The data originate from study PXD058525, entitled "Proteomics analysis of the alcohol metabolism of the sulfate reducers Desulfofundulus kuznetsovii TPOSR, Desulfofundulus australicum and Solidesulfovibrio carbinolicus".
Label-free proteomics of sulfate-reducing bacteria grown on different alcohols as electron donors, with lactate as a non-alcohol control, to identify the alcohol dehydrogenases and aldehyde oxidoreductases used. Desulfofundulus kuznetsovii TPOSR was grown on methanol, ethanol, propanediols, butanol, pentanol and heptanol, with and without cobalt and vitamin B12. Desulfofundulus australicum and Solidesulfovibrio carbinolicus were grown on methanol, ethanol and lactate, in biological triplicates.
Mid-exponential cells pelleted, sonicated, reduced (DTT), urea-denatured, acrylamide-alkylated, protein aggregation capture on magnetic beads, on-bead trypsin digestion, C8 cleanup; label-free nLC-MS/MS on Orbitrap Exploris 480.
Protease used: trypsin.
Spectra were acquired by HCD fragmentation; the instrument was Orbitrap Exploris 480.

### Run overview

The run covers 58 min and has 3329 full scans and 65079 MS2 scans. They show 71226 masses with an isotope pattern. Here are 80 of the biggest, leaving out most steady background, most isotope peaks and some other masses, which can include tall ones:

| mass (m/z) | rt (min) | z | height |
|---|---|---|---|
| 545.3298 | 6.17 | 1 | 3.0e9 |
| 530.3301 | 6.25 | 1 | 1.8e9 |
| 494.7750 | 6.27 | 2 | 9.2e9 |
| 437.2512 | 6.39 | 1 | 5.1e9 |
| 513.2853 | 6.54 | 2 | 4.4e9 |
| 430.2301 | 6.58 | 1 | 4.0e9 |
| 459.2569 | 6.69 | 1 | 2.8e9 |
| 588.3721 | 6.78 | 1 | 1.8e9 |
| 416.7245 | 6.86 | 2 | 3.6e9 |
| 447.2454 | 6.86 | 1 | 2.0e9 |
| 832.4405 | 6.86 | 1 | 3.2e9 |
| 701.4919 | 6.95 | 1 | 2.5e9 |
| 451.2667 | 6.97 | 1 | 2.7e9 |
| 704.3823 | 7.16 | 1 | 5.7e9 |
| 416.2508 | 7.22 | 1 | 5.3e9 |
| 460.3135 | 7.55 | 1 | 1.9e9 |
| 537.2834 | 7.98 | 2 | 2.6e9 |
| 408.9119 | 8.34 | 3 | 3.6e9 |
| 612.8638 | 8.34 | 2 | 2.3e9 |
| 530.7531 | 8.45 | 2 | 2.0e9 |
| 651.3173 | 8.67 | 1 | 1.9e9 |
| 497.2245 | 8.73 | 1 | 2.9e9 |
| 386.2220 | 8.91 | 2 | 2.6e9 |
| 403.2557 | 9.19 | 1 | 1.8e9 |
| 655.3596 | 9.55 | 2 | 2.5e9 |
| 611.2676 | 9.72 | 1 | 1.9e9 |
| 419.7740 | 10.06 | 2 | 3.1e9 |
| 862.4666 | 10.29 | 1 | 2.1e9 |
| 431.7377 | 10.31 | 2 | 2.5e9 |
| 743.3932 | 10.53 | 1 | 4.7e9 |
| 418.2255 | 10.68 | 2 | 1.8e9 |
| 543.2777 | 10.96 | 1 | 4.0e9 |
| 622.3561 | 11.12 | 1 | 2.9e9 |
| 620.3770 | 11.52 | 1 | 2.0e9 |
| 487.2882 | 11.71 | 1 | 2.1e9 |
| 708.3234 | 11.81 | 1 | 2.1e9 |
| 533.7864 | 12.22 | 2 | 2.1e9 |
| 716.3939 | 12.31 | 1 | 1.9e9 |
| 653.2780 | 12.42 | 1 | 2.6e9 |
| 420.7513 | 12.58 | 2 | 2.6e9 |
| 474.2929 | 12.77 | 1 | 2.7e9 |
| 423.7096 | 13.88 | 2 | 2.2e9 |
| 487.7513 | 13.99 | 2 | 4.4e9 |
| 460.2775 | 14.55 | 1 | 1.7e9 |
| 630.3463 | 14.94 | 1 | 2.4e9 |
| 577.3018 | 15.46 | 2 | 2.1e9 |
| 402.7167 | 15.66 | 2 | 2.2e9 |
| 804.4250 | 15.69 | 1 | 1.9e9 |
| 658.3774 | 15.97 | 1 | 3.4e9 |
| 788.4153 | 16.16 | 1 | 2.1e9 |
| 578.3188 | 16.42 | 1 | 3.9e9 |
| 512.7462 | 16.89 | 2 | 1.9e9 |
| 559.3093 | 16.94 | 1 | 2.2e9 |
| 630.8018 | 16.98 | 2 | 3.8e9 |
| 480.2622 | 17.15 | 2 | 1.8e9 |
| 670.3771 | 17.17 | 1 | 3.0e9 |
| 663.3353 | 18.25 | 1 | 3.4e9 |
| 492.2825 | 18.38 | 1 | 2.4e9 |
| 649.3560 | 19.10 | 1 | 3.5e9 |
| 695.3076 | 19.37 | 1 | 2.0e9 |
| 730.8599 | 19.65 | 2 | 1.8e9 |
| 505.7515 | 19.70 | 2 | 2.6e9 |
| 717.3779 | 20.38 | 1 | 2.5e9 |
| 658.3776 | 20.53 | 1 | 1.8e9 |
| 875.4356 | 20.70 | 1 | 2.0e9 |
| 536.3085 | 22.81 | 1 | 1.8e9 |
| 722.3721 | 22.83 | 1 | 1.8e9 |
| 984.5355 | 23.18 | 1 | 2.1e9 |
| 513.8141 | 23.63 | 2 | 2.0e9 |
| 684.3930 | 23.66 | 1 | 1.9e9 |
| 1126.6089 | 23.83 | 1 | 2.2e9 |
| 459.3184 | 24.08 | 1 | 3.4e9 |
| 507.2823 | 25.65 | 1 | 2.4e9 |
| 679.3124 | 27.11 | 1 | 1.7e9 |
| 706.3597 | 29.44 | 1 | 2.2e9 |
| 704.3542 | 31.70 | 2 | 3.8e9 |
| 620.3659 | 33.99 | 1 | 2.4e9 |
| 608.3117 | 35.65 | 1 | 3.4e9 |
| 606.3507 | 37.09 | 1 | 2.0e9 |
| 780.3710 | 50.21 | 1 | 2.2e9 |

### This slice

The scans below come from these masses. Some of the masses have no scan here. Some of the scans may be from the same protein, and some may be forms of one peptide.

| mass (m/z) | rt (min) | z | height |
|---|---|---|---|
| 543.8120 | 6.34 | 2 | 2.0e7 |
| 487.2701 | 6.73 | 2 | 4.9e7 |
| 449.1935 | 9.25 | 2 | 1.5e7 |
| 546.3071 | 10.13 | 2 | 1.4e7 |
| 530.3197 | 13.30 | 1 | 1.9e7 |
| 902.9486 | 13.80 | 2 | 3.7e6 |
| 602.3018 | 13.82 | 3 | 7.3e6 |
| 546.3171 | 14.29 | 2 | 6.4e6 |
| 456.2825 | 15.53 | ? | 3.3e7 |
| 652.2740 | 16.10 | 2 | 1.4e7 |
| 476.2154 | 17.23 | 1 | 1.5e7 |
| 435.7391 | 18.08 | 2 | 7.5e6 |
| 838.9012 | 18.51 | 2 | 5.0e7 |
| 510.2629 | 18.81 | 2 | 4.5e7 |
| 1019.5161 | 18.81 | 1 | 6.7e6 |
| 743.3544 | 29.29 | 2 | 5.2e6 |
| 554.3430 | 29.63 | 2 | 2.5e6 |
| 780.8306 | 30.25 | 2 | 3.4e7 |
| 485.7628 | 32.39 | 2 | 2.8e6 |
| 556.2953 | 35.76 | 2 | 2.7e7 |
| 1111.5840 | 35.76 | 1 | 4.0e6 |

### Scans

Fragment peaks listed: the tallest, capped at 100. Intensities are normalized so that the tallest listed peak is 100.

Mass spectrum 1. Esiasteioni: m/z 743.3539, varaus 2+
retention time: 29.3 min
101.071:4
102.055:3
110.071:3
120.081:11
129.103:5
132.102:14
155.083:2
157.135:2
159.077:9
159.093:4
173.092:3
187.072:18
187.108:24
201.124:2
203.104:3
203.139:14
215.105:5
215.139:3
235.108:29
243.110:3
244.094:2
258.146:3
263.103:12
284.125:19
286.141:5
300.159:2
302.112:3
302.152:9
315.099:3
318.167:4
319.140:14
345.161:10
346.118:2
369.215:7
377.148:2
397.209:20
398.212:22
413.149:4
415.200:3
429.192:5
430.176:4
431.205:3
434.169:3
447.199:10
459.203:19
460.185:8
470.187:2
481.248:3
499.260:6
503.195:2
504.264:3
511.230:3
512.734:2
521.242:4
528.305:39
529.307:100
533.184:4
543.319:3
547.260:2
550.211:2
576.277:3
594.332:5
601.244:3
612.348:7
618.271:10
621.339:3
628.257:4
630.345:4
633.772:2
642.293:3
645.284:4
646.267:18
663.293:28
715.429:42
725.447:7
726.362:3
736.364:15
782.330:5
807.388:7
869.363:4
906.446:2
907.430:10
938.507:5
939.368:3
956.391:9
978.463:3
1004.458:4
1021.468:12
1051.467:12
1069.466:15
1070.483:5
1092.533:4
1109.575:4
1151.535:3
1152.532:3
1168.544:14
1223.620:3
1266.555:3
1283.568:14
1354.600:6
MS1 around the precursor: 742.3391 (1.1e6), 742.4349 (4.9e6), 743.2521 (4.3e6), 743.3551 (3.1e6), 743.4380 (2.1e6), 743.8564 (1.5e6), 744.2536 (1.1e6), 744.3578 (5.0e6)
Interpretation: DFNGNPHSSIVDAL, near certain
From: Glyceraldehyde-3-phosphate dehydrogenase (SAMN02745219_00963, A0A1M6DLS5, Desulfofundulus thermosubterraneus)
Fragment assignments:
235.108 a2
1069.466 b10
1283.568 b12
132.102 y1
203.139 y2
319.140 int. FNG
1168.544 b11
263.103 b2
1051.467 b10-H2O
120.081 imm. F
956.391 b9
1354.600 b13
938.507 y9
286.141 int. VDA
782.330 b7
1092.533 y11-NH3
869.363 b8
318.167 y3
1109.575 y11
642.293 b12^2
1223.620 y12
621.339 int. PHSSIV
1266.555 b12-NH3
939.368 b9-NH3
1152.532 b11-NH3 13C
434.169 b4
110.071 imm. H
1151.535 b11-NH3
300.159 y3-H2O
377.148 b3
633.772 b12-NH3^2
470.187 b9-NH3^2

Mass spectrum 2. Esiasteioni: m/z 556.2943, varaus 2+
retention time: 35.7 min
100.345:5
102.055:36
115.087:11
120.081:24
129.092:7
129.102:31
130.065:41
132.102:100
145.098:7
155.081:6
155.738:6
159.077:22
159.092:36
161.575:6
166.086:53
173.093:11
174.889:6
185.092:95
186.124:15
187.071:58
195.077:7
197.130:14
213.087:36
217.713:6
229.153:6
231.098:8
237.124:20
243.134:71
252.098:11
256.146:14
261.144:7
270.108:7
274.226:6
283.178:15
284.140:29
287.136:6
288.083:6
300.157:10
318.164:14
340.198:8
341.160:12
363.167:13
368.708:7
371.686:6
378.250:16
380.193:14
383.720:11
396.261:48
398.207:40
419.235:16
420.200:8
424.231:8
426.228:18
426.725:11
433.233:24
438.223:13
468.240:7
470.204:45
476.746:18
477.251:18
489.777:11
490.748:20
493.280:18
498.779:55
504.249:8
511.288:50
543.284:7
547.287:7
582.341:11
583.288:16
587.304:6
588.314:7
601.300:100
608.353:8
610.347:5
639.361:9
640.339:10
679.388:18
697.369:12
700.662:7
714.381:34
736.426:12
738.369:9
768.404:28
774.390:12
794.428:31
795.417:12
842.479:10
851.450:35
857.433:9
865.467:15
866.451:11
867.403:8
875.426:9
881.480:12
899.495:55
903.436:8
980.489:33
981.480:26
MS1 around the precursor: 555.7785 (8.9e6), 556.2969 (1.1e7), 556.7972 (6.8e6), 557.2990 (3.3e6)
Interpretation: DPGKLPWGEL, near certain
From: Glyceraldehyde-3-phosphate dehydrogenase (SAMN02745219_00963, A0A1M6DLS5, Desulfofundulus thermosubterraneus)
Fragment assignments:
601.300 y5
132.102 y1
185.092 a2
243.134 y2-H2O
187.071 int. GE
899.495 y8
498.779 y9^2
511.288 b5
396.261 int. PGKL
470.204 int. PWGE
398.207 b4
102.055 imm. E
159.092 imm. W
213.087 b2
851.450 b8
714.381 y6
980.489 b9
794.428 b7
284.140 int. PW
159.077 int. GE-CO
490.748 b9^2
426.228 b8^2
493.280 b5-H2O
583.288 y5-H2O
186.124 int. GK
283.178 int. PGK
380.193 b4-H2O
256.146 b5^2
318.164 y3
341.160 int. PWG
881.480 y8-H2O
489.777 y9-H2O^2
252.098 b3-H2O
842.479 y7
300.157 y3-H2O
504.249 y4
270.108 b3
195.077 b2-H2O
261.144 y2
547.287 precursor-H2O^2
155.081 int. PG

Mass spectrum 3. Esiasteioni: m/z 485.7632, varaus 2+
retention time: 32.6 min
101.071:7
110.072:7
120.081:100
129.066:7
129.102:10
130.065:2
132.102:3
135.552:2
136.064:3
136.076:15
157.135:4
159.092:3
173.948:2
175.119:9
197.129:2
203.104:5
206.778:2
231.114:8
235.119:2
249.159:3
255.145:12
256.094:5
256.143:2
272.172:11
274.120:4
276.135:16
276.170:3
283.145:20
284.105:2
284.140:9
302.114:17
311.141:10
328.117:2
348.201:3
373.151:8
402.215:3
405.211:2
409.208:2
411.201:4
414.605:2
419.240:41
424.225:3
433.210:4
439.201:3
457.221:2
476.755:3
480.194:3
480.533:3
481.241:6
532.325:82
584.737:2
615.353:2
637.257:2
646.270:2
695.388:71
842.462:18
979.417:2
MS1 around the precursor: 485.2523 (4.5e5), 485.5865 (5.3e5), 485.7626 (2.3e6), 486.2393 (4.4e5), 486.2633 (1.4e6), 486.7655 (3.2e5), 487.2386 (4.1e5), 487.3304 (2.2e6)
Interpretation: GAFYLFPR, near certain
From: Aspartate aminotransferase (SAMN02745218_02829, A0A1M5DIJ7, Desulfofundulus australicus)
Fragment assignments:
120.081 imm. F
532.325 y4
695.388 y5
419.240 y3
283.145 int. FY-CO
842.462 y6
276.135 b3
136.076 imm. Y
255.145 y2-NH3
272.172 y2
311.141 int. FY
175.119 y1
101.071 a2
129.066 b2
411.201 a4
439.201 b4
476.755 precursor-H2O^2
402.215 y3-NH3
348.201 y5^2
424.225 int. FYL

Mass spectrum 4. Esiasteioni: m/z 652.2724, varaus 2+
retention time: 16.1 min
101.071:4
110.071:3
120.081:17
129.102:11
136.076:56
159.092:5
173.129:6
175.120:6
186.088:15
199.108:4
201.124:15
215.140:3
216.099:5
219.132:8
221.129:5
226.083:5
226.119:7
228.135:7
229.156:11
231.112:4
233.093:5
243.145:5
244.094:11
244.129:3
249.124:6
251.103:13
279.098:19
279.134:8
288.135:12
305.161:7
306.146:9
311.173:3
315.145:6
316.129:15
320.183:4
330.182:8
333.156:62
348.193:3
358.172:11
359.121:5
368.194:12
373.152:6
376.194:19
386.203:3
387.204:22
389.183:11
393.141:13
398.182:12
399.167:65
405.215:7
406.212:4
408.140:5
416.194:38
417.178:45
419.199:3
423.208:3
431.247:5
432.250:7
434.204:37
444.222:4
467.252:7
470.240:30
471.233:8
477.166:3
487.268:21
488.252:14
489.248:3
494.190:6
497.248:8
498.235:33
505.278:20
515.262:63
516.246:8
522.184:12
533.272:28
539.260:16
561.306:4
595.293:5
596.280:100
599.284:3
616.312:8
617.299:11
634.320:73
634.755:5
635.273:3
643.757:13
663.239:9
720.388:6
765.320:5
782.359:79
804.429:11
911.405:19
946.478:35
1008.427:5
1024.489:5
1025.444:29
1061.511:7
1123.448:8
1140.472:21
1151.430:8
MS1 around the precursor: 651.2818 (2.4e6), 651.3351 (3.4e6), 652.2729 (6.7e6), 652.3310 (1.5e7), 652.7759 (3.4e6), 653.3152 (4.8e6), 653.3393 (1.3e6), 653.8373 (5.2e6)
Interpretation: YDNEWGYSNR, near certain
From: Glyceraldehyde-3-phosphate dehydrogenase (SAMN02745219_00963, A0A1M6DLS5, Desulfofundulus thermosubterraneus)
Fragment assignments:
596.280 y5
782.359 y6
136.076 imm. Y
1025.444 y8
1140.472 y9
279.098 b2
376.194 y3
911.405 y7
539.260 y4
251.103 a2
643.757 precursor-NH3^2
393.141 b3
522.184 b4
1123.448 y9-NH3
494.190 a4
175.120 y1
373.152 int. EWG
1008.427 y8-NH3
159.092 imm. W
359.121 int. DNE

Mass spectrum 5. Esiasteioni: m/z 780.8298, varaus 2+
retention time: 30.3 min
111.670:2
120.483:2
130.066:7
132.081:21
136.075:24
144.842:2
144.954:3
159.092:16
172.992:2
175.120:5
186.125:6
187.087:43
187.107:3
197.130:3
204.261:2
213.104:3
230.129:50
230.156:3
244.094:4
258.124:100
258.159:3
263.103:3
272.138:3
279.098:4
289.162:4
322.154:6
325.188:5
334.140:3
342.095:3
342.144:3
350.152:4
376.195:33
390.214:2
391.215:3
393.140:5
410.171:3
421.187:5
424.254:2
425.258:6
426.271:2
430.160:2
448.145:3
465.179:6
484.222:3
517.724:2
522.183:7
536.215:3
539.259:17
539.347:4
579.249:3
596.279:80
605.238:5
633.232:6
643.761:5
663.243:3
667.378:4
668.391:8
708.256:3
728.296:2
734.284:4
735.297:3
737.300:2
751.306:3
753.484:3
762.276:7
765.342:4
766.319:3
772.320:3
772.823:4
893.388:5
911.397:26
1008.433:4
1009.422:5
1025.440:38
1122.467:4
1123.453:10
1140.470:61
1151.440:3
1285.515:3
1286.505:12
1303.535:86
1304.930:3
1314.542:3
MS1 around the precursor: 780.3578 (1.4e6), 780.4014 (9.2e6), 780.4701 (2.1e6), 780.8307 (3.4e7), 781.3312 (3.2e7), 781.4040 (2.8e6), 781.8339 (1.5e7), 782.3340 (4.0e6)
Relative to scan 4, this peptide measures about 257.11 Da heavier. Shared peaks include that scan's y1, y3, y4, y5, y7, y8 and y9. Shifted by that mass: that scan's b2 to 536.215 (b4 here).
Interpretation: AWYDNEWGYSNR, near certain
From: Glyceraldehyde-3-phosphate dehydrogenase (SAMN02745219_00963, A0A1M6DLS5, Desulfofundulus thermosubterraneus)
Fragment assignments:
258.124 b2
1303.535 y10
596.279 y5
1140.470 y9
230.129 a2
1025.440 y8
376.195 y3
911.397 y7
136.075 imm. Y
539.259 y4
159.092 imm. W
1286.505 y10-NH3
1123.453 y9-NH3
522.183 int. YDNE
762.276 b6-NH3
465.179 int. WYD
322.154 int. WY-CO
633.232 b5-NH3
393.140 int. YDN
643.761 y10-NH3^2
175.120 y1
421.187 b3
893.388 y7-H2O
1122.467 y9-H2O
289.162 y2
350.152 int. WY
244.094 int. NE
772.823 precursor-NH3^2 13C
279.098 int. YD
579.249 y5-NH3
772.320 precursor-NH3^2
1285.515 y10-H2O
272.138 y2-NH3
536.215 b4

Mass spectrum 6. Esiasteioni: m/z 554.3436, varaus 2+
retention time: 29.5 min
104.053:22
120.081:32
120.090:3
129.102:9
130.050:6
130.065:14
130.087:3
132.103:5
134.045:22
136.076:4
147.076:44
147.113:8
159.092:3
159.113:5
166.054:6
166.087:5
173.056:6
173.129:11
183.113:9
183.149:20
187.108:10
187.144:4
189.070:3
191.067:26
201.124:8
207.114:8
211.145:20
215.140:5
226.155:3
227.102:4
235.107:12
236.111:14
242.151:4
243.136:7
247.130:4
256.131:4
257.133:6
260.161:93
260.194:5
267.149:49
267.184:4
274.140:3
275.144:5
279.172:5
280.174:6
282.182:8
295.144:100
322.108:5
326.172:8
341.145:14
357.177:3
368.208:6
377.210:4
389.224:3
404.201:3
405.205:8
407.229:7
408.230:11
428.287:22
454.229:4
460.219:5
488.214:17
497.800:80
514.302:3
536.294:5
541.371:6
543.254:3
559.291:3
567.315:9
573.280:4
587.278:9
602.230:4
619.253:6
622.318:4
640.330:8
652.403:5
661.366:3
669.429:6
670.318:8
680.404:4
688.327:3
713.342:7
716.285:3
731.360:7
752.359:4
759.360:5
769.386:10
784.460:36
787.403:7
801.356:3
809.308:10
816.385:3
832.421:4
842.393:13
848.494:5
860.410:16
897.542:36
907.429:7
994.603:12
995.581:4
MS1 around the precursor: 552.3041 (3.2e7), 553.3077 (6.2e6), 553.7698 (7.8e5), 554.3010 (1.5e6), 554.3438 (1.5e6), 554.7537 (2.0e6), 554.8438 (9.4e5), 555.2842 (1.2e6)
Interpretation: LPLDQLPALK, near certain
From: acetate--CoA ligase (acsA, A0A6N7IRQ5, Desulfofundulus thermobenzoicus)
Fragment assignments:
497.800 y9^2
784.460 y7
897.542 y8
428.287 y4
183.149 a2
211.145 b2
994.603 y9
129.102 y1-H2O
567.315 b5
147.113 y1
282.182 int. LPA
326.172 int. PLD
669.429 y6
541.371 y5
848.494 b8
260.194 y2
652.403 y6-NH3
454.229 int. PLDQ
680.404 b6
357.177 int. LDQ
130.087 y1-NH3

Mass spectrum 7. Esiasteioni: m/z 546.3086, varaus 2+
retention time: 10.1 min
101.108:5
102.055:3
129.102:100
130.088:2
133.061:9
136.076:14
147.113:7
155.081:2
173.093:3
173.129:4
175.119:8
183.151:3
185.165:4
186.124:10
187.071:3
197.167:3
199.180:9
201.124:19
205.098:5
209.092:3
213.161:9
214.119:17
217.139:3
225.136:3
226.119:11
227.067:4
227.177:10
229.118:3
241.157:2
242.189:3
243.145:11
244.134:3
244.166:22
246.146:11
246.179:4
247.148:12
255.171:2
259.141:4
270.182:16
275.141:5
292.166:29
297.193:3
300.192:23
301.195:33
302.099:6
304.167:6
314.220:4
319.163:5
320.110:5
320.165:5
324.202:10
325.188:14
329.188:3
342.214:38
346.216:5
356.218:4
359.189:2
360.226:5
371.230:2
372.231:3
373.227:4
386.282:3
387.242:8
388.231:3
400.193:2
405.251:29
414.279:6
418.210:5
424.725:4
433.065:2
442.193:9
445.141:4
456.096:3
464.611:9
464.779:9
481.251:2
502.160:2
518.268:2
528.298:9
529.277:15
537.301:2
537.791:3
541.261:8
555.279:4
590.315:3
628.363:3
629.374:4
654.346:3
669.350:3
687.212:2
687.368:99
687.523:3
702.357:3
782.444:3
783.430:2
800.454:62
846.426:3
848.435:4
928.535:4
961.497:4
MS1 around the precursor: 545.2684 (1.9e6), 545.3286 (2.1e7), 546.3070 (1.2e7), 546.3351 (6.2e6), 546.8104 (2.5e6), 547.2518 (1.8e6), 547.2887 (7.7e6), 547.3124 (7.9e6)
Interpretation: YKLPTNEVK, near certain
From: Oxaloacetate decarboxylase, alpha subunit (SAMN02745219_00413, A0A1M6BJ42, Desulfofundulus thermosubterraneus)
Fragment assignments:
129.102 y1-H2O
687.368 y6
800.454 y7
405.251 b3
292.166 b2
136.076 imm. Y
243.145 b4-NH3^2
464.779 y8^2
442.193 int. PTNE
541.261 int. PTNEV
387.242 b3-H2O
147.113 y1
101.108 imm. K
275.141 b2-NH3
246.179 y2
782.444 y7-H2O
669.350 y6-H2O
102.055 imm. E
590.315 y5
537.791 precursor-NH3^2
130.088 y1-NH3
537.301 precursor-H2O^2
783.430 y7-NH3

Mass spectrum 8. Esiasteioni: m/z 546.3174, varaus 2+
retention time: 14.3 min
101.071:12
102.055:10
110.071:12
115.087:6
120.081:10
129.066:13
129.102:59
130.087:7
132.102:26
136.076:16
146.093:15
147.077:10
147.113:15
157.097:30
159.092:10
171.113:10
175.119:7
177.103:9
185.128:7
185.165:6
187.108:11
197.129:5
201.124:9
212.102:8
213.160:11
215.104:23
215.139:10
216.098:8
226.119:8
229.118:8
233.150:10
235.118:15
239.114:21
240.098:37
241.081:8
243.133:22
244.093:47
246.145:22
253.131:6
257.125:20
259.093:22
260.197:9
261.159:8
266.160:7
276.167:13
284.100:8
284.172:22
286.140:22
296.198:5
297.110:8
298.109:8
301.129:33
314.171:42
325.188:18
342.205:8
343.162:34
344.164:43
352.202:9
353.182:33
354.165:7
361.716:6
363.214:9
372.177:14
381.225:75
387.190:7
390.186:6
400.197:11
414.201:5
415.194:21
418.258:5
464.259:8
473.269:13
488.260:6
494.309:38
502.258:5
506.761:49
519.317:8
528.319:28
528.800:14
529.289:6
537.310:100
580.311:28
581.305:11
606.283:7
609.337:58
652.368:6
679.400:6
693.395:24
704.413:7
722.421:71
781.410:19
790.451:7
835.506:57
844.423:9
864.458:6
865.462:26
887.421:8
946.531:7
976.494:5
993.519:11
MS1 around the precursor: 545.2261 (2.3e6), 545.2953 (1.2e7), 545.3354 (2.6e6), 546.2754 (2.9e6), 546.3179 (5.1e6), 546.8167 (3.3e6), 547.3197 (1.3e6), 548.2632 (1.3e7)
Interpretation: QQILDLPHK, near certain
From: Glyceraldehyde-3-phosphate dehydrogenase (SAMN02745219_00963, A0A1M6DLS5, Desulfofundulus thermosubterraneus)
Fragment assignments:
537.310 precursor-H2O^2
381.225 y3
722.421 y6
129.102 y1-H2O
609.337 y5
835.506 y7
494.309 y4
240.098 b2-NH3
353.182 b3-NH3
580.311 b5-H2O
693.395 b6-H2O
284.172 y2
239.114 b2-H2O
257.125 b2
147.113 y1
101.071 a1
110.071 imm. H
363.214 y3-H2O
352.202 b3-H2O
342.205 int. ILD
464.259 b8-H2O^2
946.531 y8-NH3
790.451 b7-H2O
266.160 y2-H2O
130.087 y1-NH3
704.413 y6-H2O
361.716 y6^2
418.258 y7^2

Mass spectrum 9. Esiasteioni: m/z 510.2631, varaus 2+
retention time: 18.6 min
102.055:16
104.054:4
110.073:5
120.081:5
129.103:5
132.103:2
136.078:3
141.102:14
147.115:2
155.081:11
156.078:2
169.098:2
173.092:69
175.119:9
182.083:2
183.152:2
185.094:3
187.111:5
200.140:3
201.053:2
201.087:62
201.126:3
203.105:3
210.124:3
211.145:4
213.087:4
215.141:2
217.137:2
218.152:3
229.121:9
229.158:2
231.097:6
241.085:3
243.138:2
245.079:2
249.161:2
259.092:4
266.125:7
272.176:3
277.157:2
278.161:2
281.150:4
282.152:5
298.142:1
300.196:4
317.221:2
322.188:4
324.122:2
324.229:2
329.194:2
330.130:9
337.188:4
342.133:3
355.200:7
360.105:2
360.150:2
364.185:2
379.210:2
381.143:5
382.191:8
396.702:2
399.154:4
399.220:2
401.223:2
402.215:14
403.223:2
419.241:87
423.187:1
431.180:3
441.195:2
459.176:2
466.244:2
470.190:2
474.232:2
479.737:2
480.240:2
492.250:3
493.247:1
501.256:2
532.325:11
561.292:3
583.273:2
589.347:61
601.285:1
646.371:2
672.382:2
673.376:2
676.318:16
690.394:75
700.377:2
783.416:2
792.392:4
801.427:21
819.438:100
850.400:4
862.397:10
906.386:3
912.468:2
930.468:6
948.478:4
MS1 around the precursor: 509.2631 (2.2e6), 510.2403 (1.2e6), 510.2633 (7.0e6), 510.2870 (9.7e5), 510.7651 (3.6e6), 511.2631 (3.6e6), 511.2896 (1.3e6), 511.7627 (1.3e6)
Interpretation: AEETGLPFR, near certain
From: Aspartate aminotransferase (SAMN02745218_02829, A0A1M5DIJ7, Desulfofundulus australicus)
Fragment assignments:
819.438 y7
419.241 y3
690.394 y6
173.092 a2
201.087 b2
589.347 y5
801.427 y7-H2O
102.055 imm. E
402.215 y3-NH3
532.325 y4
175.119 y1
330.130 b3
930.468 y8-H2O
231.097 int. ET
120.081 imm. F
213.087 int. ET-H2O
322.188 y2
948.478 y8
211.145 int. LP
259.092 int. EE
337.188 y6-NH3^2
431.180 b4
501.256 precursor-H2O^2
672.382 y6-H2O
583.273 b6-H2O
470.190 b5-H2O
601.285 b6

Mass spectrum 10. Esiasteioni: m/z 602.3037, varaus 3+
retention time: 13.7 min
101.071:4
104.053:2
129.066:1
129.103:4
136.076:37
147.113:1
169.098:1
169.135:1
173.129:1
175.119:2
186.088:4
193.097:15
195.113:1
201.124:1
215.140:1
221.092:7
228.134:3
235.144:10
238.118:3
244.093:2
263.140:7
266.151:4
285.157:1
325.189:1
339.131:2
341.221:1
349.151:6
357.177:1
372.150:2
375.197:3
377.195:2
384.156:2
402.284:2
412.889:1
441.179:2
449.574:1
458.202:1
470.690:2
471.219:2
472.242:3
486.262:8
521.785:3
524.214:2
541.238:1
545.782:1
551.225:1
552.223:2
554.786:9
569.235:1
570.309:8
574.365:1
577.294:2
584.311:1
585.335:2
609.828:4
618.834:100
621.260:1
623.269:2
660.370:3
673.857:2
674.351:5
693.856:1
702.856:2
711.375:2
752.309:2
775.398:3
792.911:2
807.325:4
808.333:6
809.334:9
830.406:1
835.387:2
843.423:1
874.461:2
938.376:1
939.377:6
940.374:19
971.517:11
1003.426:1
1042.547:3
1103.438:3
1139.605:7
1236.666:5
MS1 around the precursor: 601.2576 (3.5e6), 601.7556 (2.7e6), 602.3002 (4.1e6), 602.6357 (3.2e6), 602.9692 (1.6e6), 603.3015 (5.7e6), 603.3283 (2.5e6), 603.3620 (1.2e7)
Interpretation: GYYGQPPAPVDEEVRK, near certain
From: Oxaloacetate decarboxylase, alpha subunit (SAMN02745219_00413, A0A1M6BJ42, Desulfofundulus thermosubterraneus)
Fragment assignments:
618.834 y11^2
136.076 imm. Y
193.097 a2
971.517 y8
486.262 y8^2
570.309 y10^2
221.092 b2
1139.605 y10
349.151 int. YGQ
1236.666 y11
674.351 y12-NH3^2
186.088 int. GQ
101.071 imm. Q
129.103 y1-H2O
266.151 int. PPA
609.828 y11-H2O^2
775.398 y6
660.370 y5
521.785 y9^2
1042.547 y9
711.375 y13^2
384.156 b3
441.179 b4
402.284 y3
673.857 y12-H2O^2
874.461 y7
702.856 y13-NH3^2
792.911 y14^2
551.225 b5-H2O
147.113 y1
569.235 b5
169.098 int. PA
195.113 int. PP

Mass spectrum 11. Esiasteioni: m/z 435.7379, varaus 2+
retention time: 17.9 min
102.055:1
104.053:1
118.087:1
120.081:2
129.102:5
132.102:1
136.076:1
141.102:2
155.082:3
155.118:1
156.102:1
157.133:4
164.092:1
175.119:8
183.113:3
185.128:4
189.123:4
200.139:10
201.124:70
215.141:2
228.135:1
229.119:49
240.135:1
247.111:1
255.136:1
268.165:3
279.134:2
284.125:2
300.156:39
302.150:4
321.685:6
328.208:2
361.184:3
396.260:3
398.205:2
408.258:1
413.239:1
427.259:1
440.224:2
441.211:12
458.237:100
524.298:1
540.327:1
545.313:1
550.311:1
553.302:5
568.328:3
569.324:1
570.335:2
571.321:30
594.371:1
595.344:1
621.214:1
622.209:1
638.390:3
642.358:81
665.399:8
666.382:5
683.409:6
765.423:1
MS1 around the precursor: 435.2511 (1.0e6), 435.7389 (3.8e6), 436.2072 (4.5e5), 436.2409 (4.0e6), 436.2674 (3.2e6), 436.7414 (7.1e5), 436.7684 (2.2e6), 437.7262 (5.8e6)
Interpretation: DLALPGER, very likely
From: Aspartate aminotransferase (SAMN02745218_02829, A0A1M5DIJ7, Desulfofundulus australicus)
Fragment assignments:
458.237 y4
642.358 y6
201.124 a2
229.119 b2
300.156 b3
571.321 y5
441.211 y4-NH3
175.119 y1
321.685 y6^2
157.133 int. LA-CO
185.128 int. LA
361.184 y3
155.082 int. PG
268.165 int. LPG
440.224 y4-H2O
284.125 int. PGE
102.055 imm. E
413.239 b4

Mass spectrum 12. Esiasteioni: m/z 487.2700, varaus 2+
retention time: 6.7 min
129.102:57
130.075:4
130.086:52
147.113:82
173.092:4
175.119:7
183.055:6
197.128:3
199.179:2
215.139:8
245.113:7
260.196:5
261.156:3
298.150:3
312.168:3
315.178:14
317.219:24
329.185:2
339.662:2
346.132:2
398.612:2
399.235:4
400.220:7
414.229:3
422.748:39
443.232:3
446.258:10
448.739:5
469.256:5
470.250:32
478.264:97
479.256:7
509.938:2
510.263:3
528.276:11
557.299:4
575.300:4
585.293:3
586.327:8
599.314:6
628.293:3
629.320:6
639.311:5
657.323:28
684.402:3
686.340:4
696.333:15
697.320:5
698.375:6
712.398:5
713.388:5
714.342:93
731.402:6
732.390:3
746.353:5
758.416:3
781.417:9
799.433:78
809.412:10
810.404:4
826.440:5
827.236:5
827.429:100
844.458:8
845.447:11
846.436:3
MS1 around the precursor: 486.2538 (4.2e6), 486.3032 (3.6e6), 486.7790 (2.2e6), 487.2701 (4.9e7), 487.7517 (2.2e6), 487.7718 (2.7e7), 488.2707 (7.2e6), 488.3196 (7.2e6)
Interpretation: KEAAQGELK, near certain
From: a variant or close relative of Glyceraldehyde-3-phosphate dehydrogenase (SAMN02745219_00963, A0A1M6DLS5, Desulfofundulus thermosubterraneus)
Fragment assignments:
827.429 b8
478.264 precursor-H2O^2
714.342 b7
147.113 y1
799.433 a8
129.102 y1-H2O
130.086 y1-NH3
696.333 b7-H2O
528.276 b5
845.447 y8
809.412 b8-H2O
446.258 y4
400.220 b4
698.375 y7-H2O
260.196 y2
697.320 b7-NH3
810.404 b8-NH3
557.299 y5-NH3
585.293 b6
510.263 b5-H2O
329.185 b3

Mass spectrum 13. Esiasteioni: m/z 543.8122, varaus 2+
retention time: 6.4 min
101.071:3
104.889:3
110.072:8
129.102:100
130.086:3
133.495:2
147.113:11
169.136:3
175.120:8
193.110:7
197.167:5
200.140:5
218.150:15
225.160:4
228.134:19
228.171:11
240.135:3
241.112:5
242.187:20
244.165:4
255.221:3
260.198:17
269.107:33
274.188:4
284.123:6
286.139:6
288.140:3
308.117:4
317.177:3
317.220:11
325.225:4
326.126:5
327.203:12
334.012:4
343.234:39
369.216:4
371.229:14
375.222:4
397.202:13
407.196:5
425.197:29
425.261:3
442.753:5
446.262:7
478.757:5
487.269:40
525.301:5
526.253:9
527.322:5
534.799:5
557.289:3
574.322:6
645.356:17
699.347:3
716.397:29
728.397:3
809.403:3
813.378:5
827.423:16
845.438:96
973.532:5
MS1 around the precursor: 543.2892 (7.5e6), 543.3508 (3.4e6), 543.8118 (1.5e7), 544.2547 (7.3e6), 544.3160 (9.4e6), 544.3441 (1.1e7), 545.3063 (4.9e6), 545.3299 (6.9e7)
Against scan 12, the neutral mass is about 113.08 Da heavier. Recurring here: that scan's y1, y2, y4 and y8. Moved by the same mass: that scan's b7 to 827.423 (b8 here).
Interpretation: LKEAAQGELK, near certain
From: a variant or close relative of Glyceraldehyde-3-phosphate dehydrogenase (SAMN02745219_00963, A0A1M6DLS5, Desulfofundulus thermosubterraneus)
Fragment assignments:
129.102 y1-H2O
845.438 y8
487.269 y9^2
343.234 a3
716.397 y7
242.187 b2
645.356 y6
260.198 y2
827.423 b8
371.229 b3
147.113 y1
446.262 y4
574.322 y5
478.757 y9-NH3^2
973.532 y9
225.160 b2-NH3
130.086 y1-NH3
557.289 y5-NH3
101.071 imm. Q

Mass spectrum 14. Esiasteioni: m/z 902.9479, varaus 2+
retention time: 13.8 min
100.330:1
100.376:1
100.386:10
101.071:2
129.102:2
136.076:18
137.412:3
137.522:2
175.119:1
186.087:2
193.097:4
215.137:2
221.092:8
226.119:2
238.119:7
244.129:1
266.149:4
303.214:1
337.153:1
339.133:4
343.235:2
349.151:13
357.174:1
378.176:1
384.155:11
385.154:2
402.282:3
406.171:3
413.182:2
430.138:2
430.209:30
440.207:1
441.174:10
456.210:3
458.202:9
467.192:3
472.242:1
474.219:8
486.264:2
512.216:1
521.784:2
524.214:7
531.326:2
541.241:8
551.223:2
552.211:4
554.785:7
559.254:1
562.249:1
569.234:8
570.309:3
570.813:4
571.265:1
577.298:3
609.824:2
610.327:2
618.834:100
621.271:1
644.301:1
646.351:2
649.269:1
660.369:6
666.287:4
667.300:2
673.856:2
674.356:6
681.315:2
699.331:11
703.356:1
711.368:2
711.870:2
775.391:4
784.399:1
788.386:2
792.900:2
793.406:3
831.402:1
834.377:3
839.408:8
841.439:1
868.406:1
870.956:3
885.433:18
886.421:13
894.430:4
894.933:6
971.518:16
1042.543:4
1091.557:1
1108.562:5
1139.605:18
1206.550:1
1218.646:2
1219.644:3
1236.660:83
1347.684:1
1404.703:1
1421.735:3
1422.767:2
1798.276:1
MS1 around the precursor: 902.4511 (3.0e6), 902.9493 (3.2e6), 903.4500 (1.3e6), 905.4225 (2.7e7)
The same neutral mass as scan 10, at another charge and at about the same time. Shared peaks include scan 10's y9, y9^2, y10, y10^2, y11, y11^2, y13^2 and y14^2.
Interpretation: GYYGQPPAPVDEEVRK, near certain
From: Oxaloacetate decarboxylase, alpha subunit (SAMN02745219_00413, A0A1M6BJ42, Desulfofundulus thermosubterraneus)
Fragment assignments:
618.834 y11^2
1236.660 y11
1139.605 y10
136.076 imm. Y
971.518 y8
349.151 int. YGQ
384.155 b3
441.174 b4
541.241 a5
569.234 b5
221.092 b2
674.356 y12-NH3^2
660.369 y5
894.933 precursor-NH3^2 13C
1042.543 y9
552.211 b5-NH3
266.149 int. PPA
775.391 y6
193.097 a2
666.287 b6
894.430 precursor-NH3^2
793.406 y14^2 13C
834.377 b8
1421.735 y13
402.282 y3
1219.644 y11-NH3
577.298 int. PPAPVD
570.309 y10^2
226.119 int. QP
610.327 y11-NH3^2
673.856 y12-H2O^2
711.870 y13^2 13C
711.368 y13^2
129.102 y1-H2O
609.824 y11-H2O^2
101.071 imm. Q
413.182 a4
792.900 y14^2
531.326 y4
521.784 y9^2
186.087 int. GQ
1218.646 y11-H2O
486.264 y8^2
551.223 b5-H2O
1404.703 y13-NH3
784.399 y14-NH3^2
649.269 b6-NH3
303.214 y2
1347.684 y12-NH3
512.216 int. YYGQ

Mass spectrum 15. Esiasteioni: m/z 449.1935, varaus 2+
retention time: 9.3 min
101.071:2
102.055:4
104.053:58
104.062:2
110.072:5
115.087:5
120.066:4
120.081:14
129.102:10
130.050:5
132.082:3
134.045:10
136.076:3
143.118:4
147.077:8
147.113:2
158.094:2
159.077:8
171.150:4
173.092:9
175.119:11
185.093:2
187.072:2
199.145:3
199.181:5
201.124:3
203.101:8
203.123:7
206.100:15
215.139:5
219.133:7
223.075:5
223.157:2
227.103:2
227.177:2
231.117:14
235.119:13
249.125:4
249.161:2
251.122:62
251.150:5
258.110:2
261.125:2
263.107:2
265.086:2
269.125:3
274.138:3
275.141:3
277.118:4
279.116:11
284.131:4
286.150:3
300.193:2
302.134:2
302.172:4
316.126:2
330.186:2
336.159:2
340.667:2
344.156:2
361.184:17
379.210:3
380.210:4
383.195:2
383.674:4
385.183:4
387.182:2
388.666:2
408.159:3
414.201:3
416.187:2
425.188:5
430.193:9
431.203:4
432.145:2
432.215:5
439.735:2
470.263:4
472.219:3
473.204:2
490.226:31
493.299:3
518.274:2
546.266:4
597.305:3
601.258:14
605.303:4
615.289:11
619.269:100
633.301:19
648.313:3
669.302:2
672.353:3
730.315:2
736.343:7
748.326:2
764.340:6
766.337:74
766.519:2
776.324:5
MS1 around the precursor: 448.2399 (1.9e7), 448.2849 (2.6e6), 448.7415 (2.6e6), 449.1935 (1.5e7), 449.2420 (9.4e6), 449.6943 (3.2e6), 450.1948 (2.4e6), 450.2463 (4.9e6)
Interpretation: MFEEGER, likely
From: Aspartate aminotransferase (SAMN02745218_02829, A0A1M5DIJ7, Desulfofundulus australicus), if the peptide is right
Fragment assignments:
619.269 y5
766.337 y6
251.122 a2
104.053 imm. M
490.226 y4
361.184 y3
120.081 imm. F
601.258 y5-H2O
175.119 y1
279.116 b2
159.077 int. EG-CO
277.118 int. FE
383.674 y6^2
102.055 imm. E
249.125 int. FE-CO
472.219 y4-H2O
286.150 y2-H2O
408.159 b3
187.072 int. EG
473.204 y4-NH3
748.326 y6-H2O
344.156 y3-NH3
158.094 y1-NH3

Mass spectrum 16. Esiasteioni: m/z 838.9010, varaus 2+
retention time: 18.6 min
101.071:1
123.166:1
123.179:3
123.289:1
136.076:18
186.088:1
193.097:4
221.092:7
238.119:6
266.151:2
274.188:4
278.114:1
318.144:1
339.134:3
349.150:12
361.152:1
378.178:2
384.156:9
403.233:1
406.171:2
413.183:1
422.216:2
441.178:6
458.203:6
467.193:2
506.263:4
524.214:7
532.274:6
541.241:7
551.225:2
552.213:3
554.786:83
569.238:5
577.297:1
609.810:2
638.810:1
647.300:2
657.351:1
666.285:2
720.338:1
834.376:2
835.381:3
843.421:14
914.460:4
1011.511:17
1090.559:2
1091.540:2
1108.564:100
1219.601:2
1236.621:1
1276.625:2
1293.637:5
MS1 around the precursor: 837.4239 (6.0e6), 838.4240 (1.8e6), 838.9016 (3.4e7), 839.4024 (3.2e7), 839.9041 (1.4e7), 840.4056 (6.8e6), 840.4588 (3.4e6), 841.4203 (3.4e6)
Compared with scan 14, this peptide measures about 128.09 Da lighter. Recurring here: that scan's b2, b3, b4, b5, b6 and b8. Shifted by that mass: that scan's y3 to 274.188 (y2 here), y4 to 403.233 (y3 here), y5 to 532.274 (y4 here), y6 to 647.300 (y5 here), y8 to 843.421 (y7 here).
Interpretation: GYYGQPPAPVDEEVR, near certain
From: Oxaloacetate decarboxylase, alpha subunit (SAMN02745219_00413, A0A1M6BJ42, Desulfofundulus thermosubterraneus)
Fragment assignments:
1108.564 y10
554.786 y10^2
136.076 imm. Y
1011.511 y9
843.421 y7
349.150 int. YGQ
384.156 b3
221.092 b2
541.241 a5
441.178 b4
532.274 y4
1293.637 y12
569.238 b5
914.460 y8
274.188 y2
193.097 a2
506.263 y9^2
552.213 b5-NH3
1090.559 y10-H2O
1091.540 y10-NH3
666.285 b6
609.810 y11-H2O^2
266.151 int. PPA
551.225 b5-H2O
422.216 y7^2
1219.601 y11-NH3
647.300 y5
1276.625 y12-NH3
834.376 b8
101.071 imm. Q
413.183 a4
638.810 y12-NH3^2
186.088 int. GQ
720.338 y13-NH3^2
403.233 y3
1236.621 y11
577.297 int. PPAPVD

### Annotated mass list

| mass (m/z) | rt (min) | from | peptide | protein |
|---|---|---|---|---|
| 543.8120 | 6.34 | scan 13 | LKEAAQGELK | a variant or close relative of Glyceraldehyde-3-phosphate dehydrogenase (A0A1M6DLS5) |
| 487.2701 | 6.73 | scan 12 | KEAAQGELK | a variant or close relative of Glyceraldehyde-3-phosphate dehydrogenase (A0A1M6DLS5) |
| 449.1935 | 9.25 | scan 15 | MFEEGER (uncertain) | Aspartate aminotransferase (A0A1M5DIJ7), if the peptide is right |
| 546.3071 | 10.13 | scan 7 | YKLPTNEVK | Oxaloacetate decarboxylase, alpha subunit (A0A1M6BJ42) |
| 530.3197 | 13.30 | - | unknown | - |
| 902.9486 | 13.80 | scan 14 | GYYGQPPAPVDEEVRK | Oxaloacetate decarboxylase, alpha subunit (A0A1M6BJ42) |
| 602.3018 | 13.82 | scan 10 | GYYGQPPAPVDEEVRK | Oxaloacetate decarboxylase, alpha subunit (A0A1M6BJ42) |
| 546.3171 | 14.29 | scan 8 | QQILDLPHK | Glyceraldehyde-3-phosphate dehydrogenase (A0A1M6DLS5) |
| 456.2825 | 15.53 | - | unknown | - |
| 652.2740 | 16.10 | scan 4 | YDNEWGYSNR | Glyceraldehyde-3-phosphate dehydrogenase (A0A1M6DLS5) |
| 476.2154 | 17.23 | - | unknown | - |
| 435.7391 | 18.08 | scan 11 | DLALPGER | Aspartate aminotransferase (A0A1M5DIJ7) |
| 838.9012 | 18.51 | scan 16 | GYYGQPPAPVDEEVR | Oxaloacetate decarboxylase, alpha subunit (A0A1M6BJ42) |
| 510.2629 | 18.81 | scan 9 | AEETGLPFR | Aspartate aminotransferase (A0A1M5DIJ7) |
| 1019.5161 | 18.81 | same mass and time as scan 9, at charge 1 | AEETGLPFR | Aspartate aminotransferase (A0A1M5DIJ7) |
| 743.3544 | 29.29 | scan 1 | DFNGNPHSSIVDAL | Glyceraldehyde-3-phosphate dehydrogenase (A0A1M6DLS5) |
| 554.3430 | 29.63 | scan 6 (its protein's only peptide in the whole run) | LPLDQLPALK | acsA (rests on one peptide) |
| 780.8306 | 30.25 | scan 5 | AWYDNEWGYSNR | Glyceraldehyde-3-phosphate dehydrogenase (A0A1M6DLS5) |
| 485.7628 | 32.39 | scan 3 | GAFYLFPR | Aspartate aminotransferase (A0A1M5DIJ7) |
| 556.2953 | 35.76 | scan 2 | DPGKLPWGEL | Glyceraldehyde-3-phosphate dehydrogenase (A0A1M6DLS5) |
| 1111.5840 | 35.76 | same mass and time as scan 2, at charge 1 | DPGKLPWGEL | Glyceraldehyde-3-phosphate dehydrogenase (A0A1M6DLS5) |

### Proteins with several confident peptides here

- Scans 1, 2, 4, 5, 8, 12 and 13: 7 peptides of Glyceraldehyde-3-phosphate dehydrogenase (SAMN02745219_00963, A0A1M6DLS5, Desulfofundulus thermosubterraneus) or of its close relatives.
- Scans 3, 9 and 11: 3 peptides of Aspartate aminotransferase (SAMN02745218_02829, A0A1M5DIJ7, Desulfofundulus australicus). These scans cover residues 88-96, 245-252 and 328-335 of its 395 residues. Scan 15 may belong here too.
- Scans 7, 10, 14 and 16: 3 peptides of Oxaloacetate decarboxylase, alpha subunit (SAMN02745219_00413, A0A1M6BJ42, Desulfofundulus thermosubterraneus). These scans cover residues 359-367 and 372-387 of its 463 residues.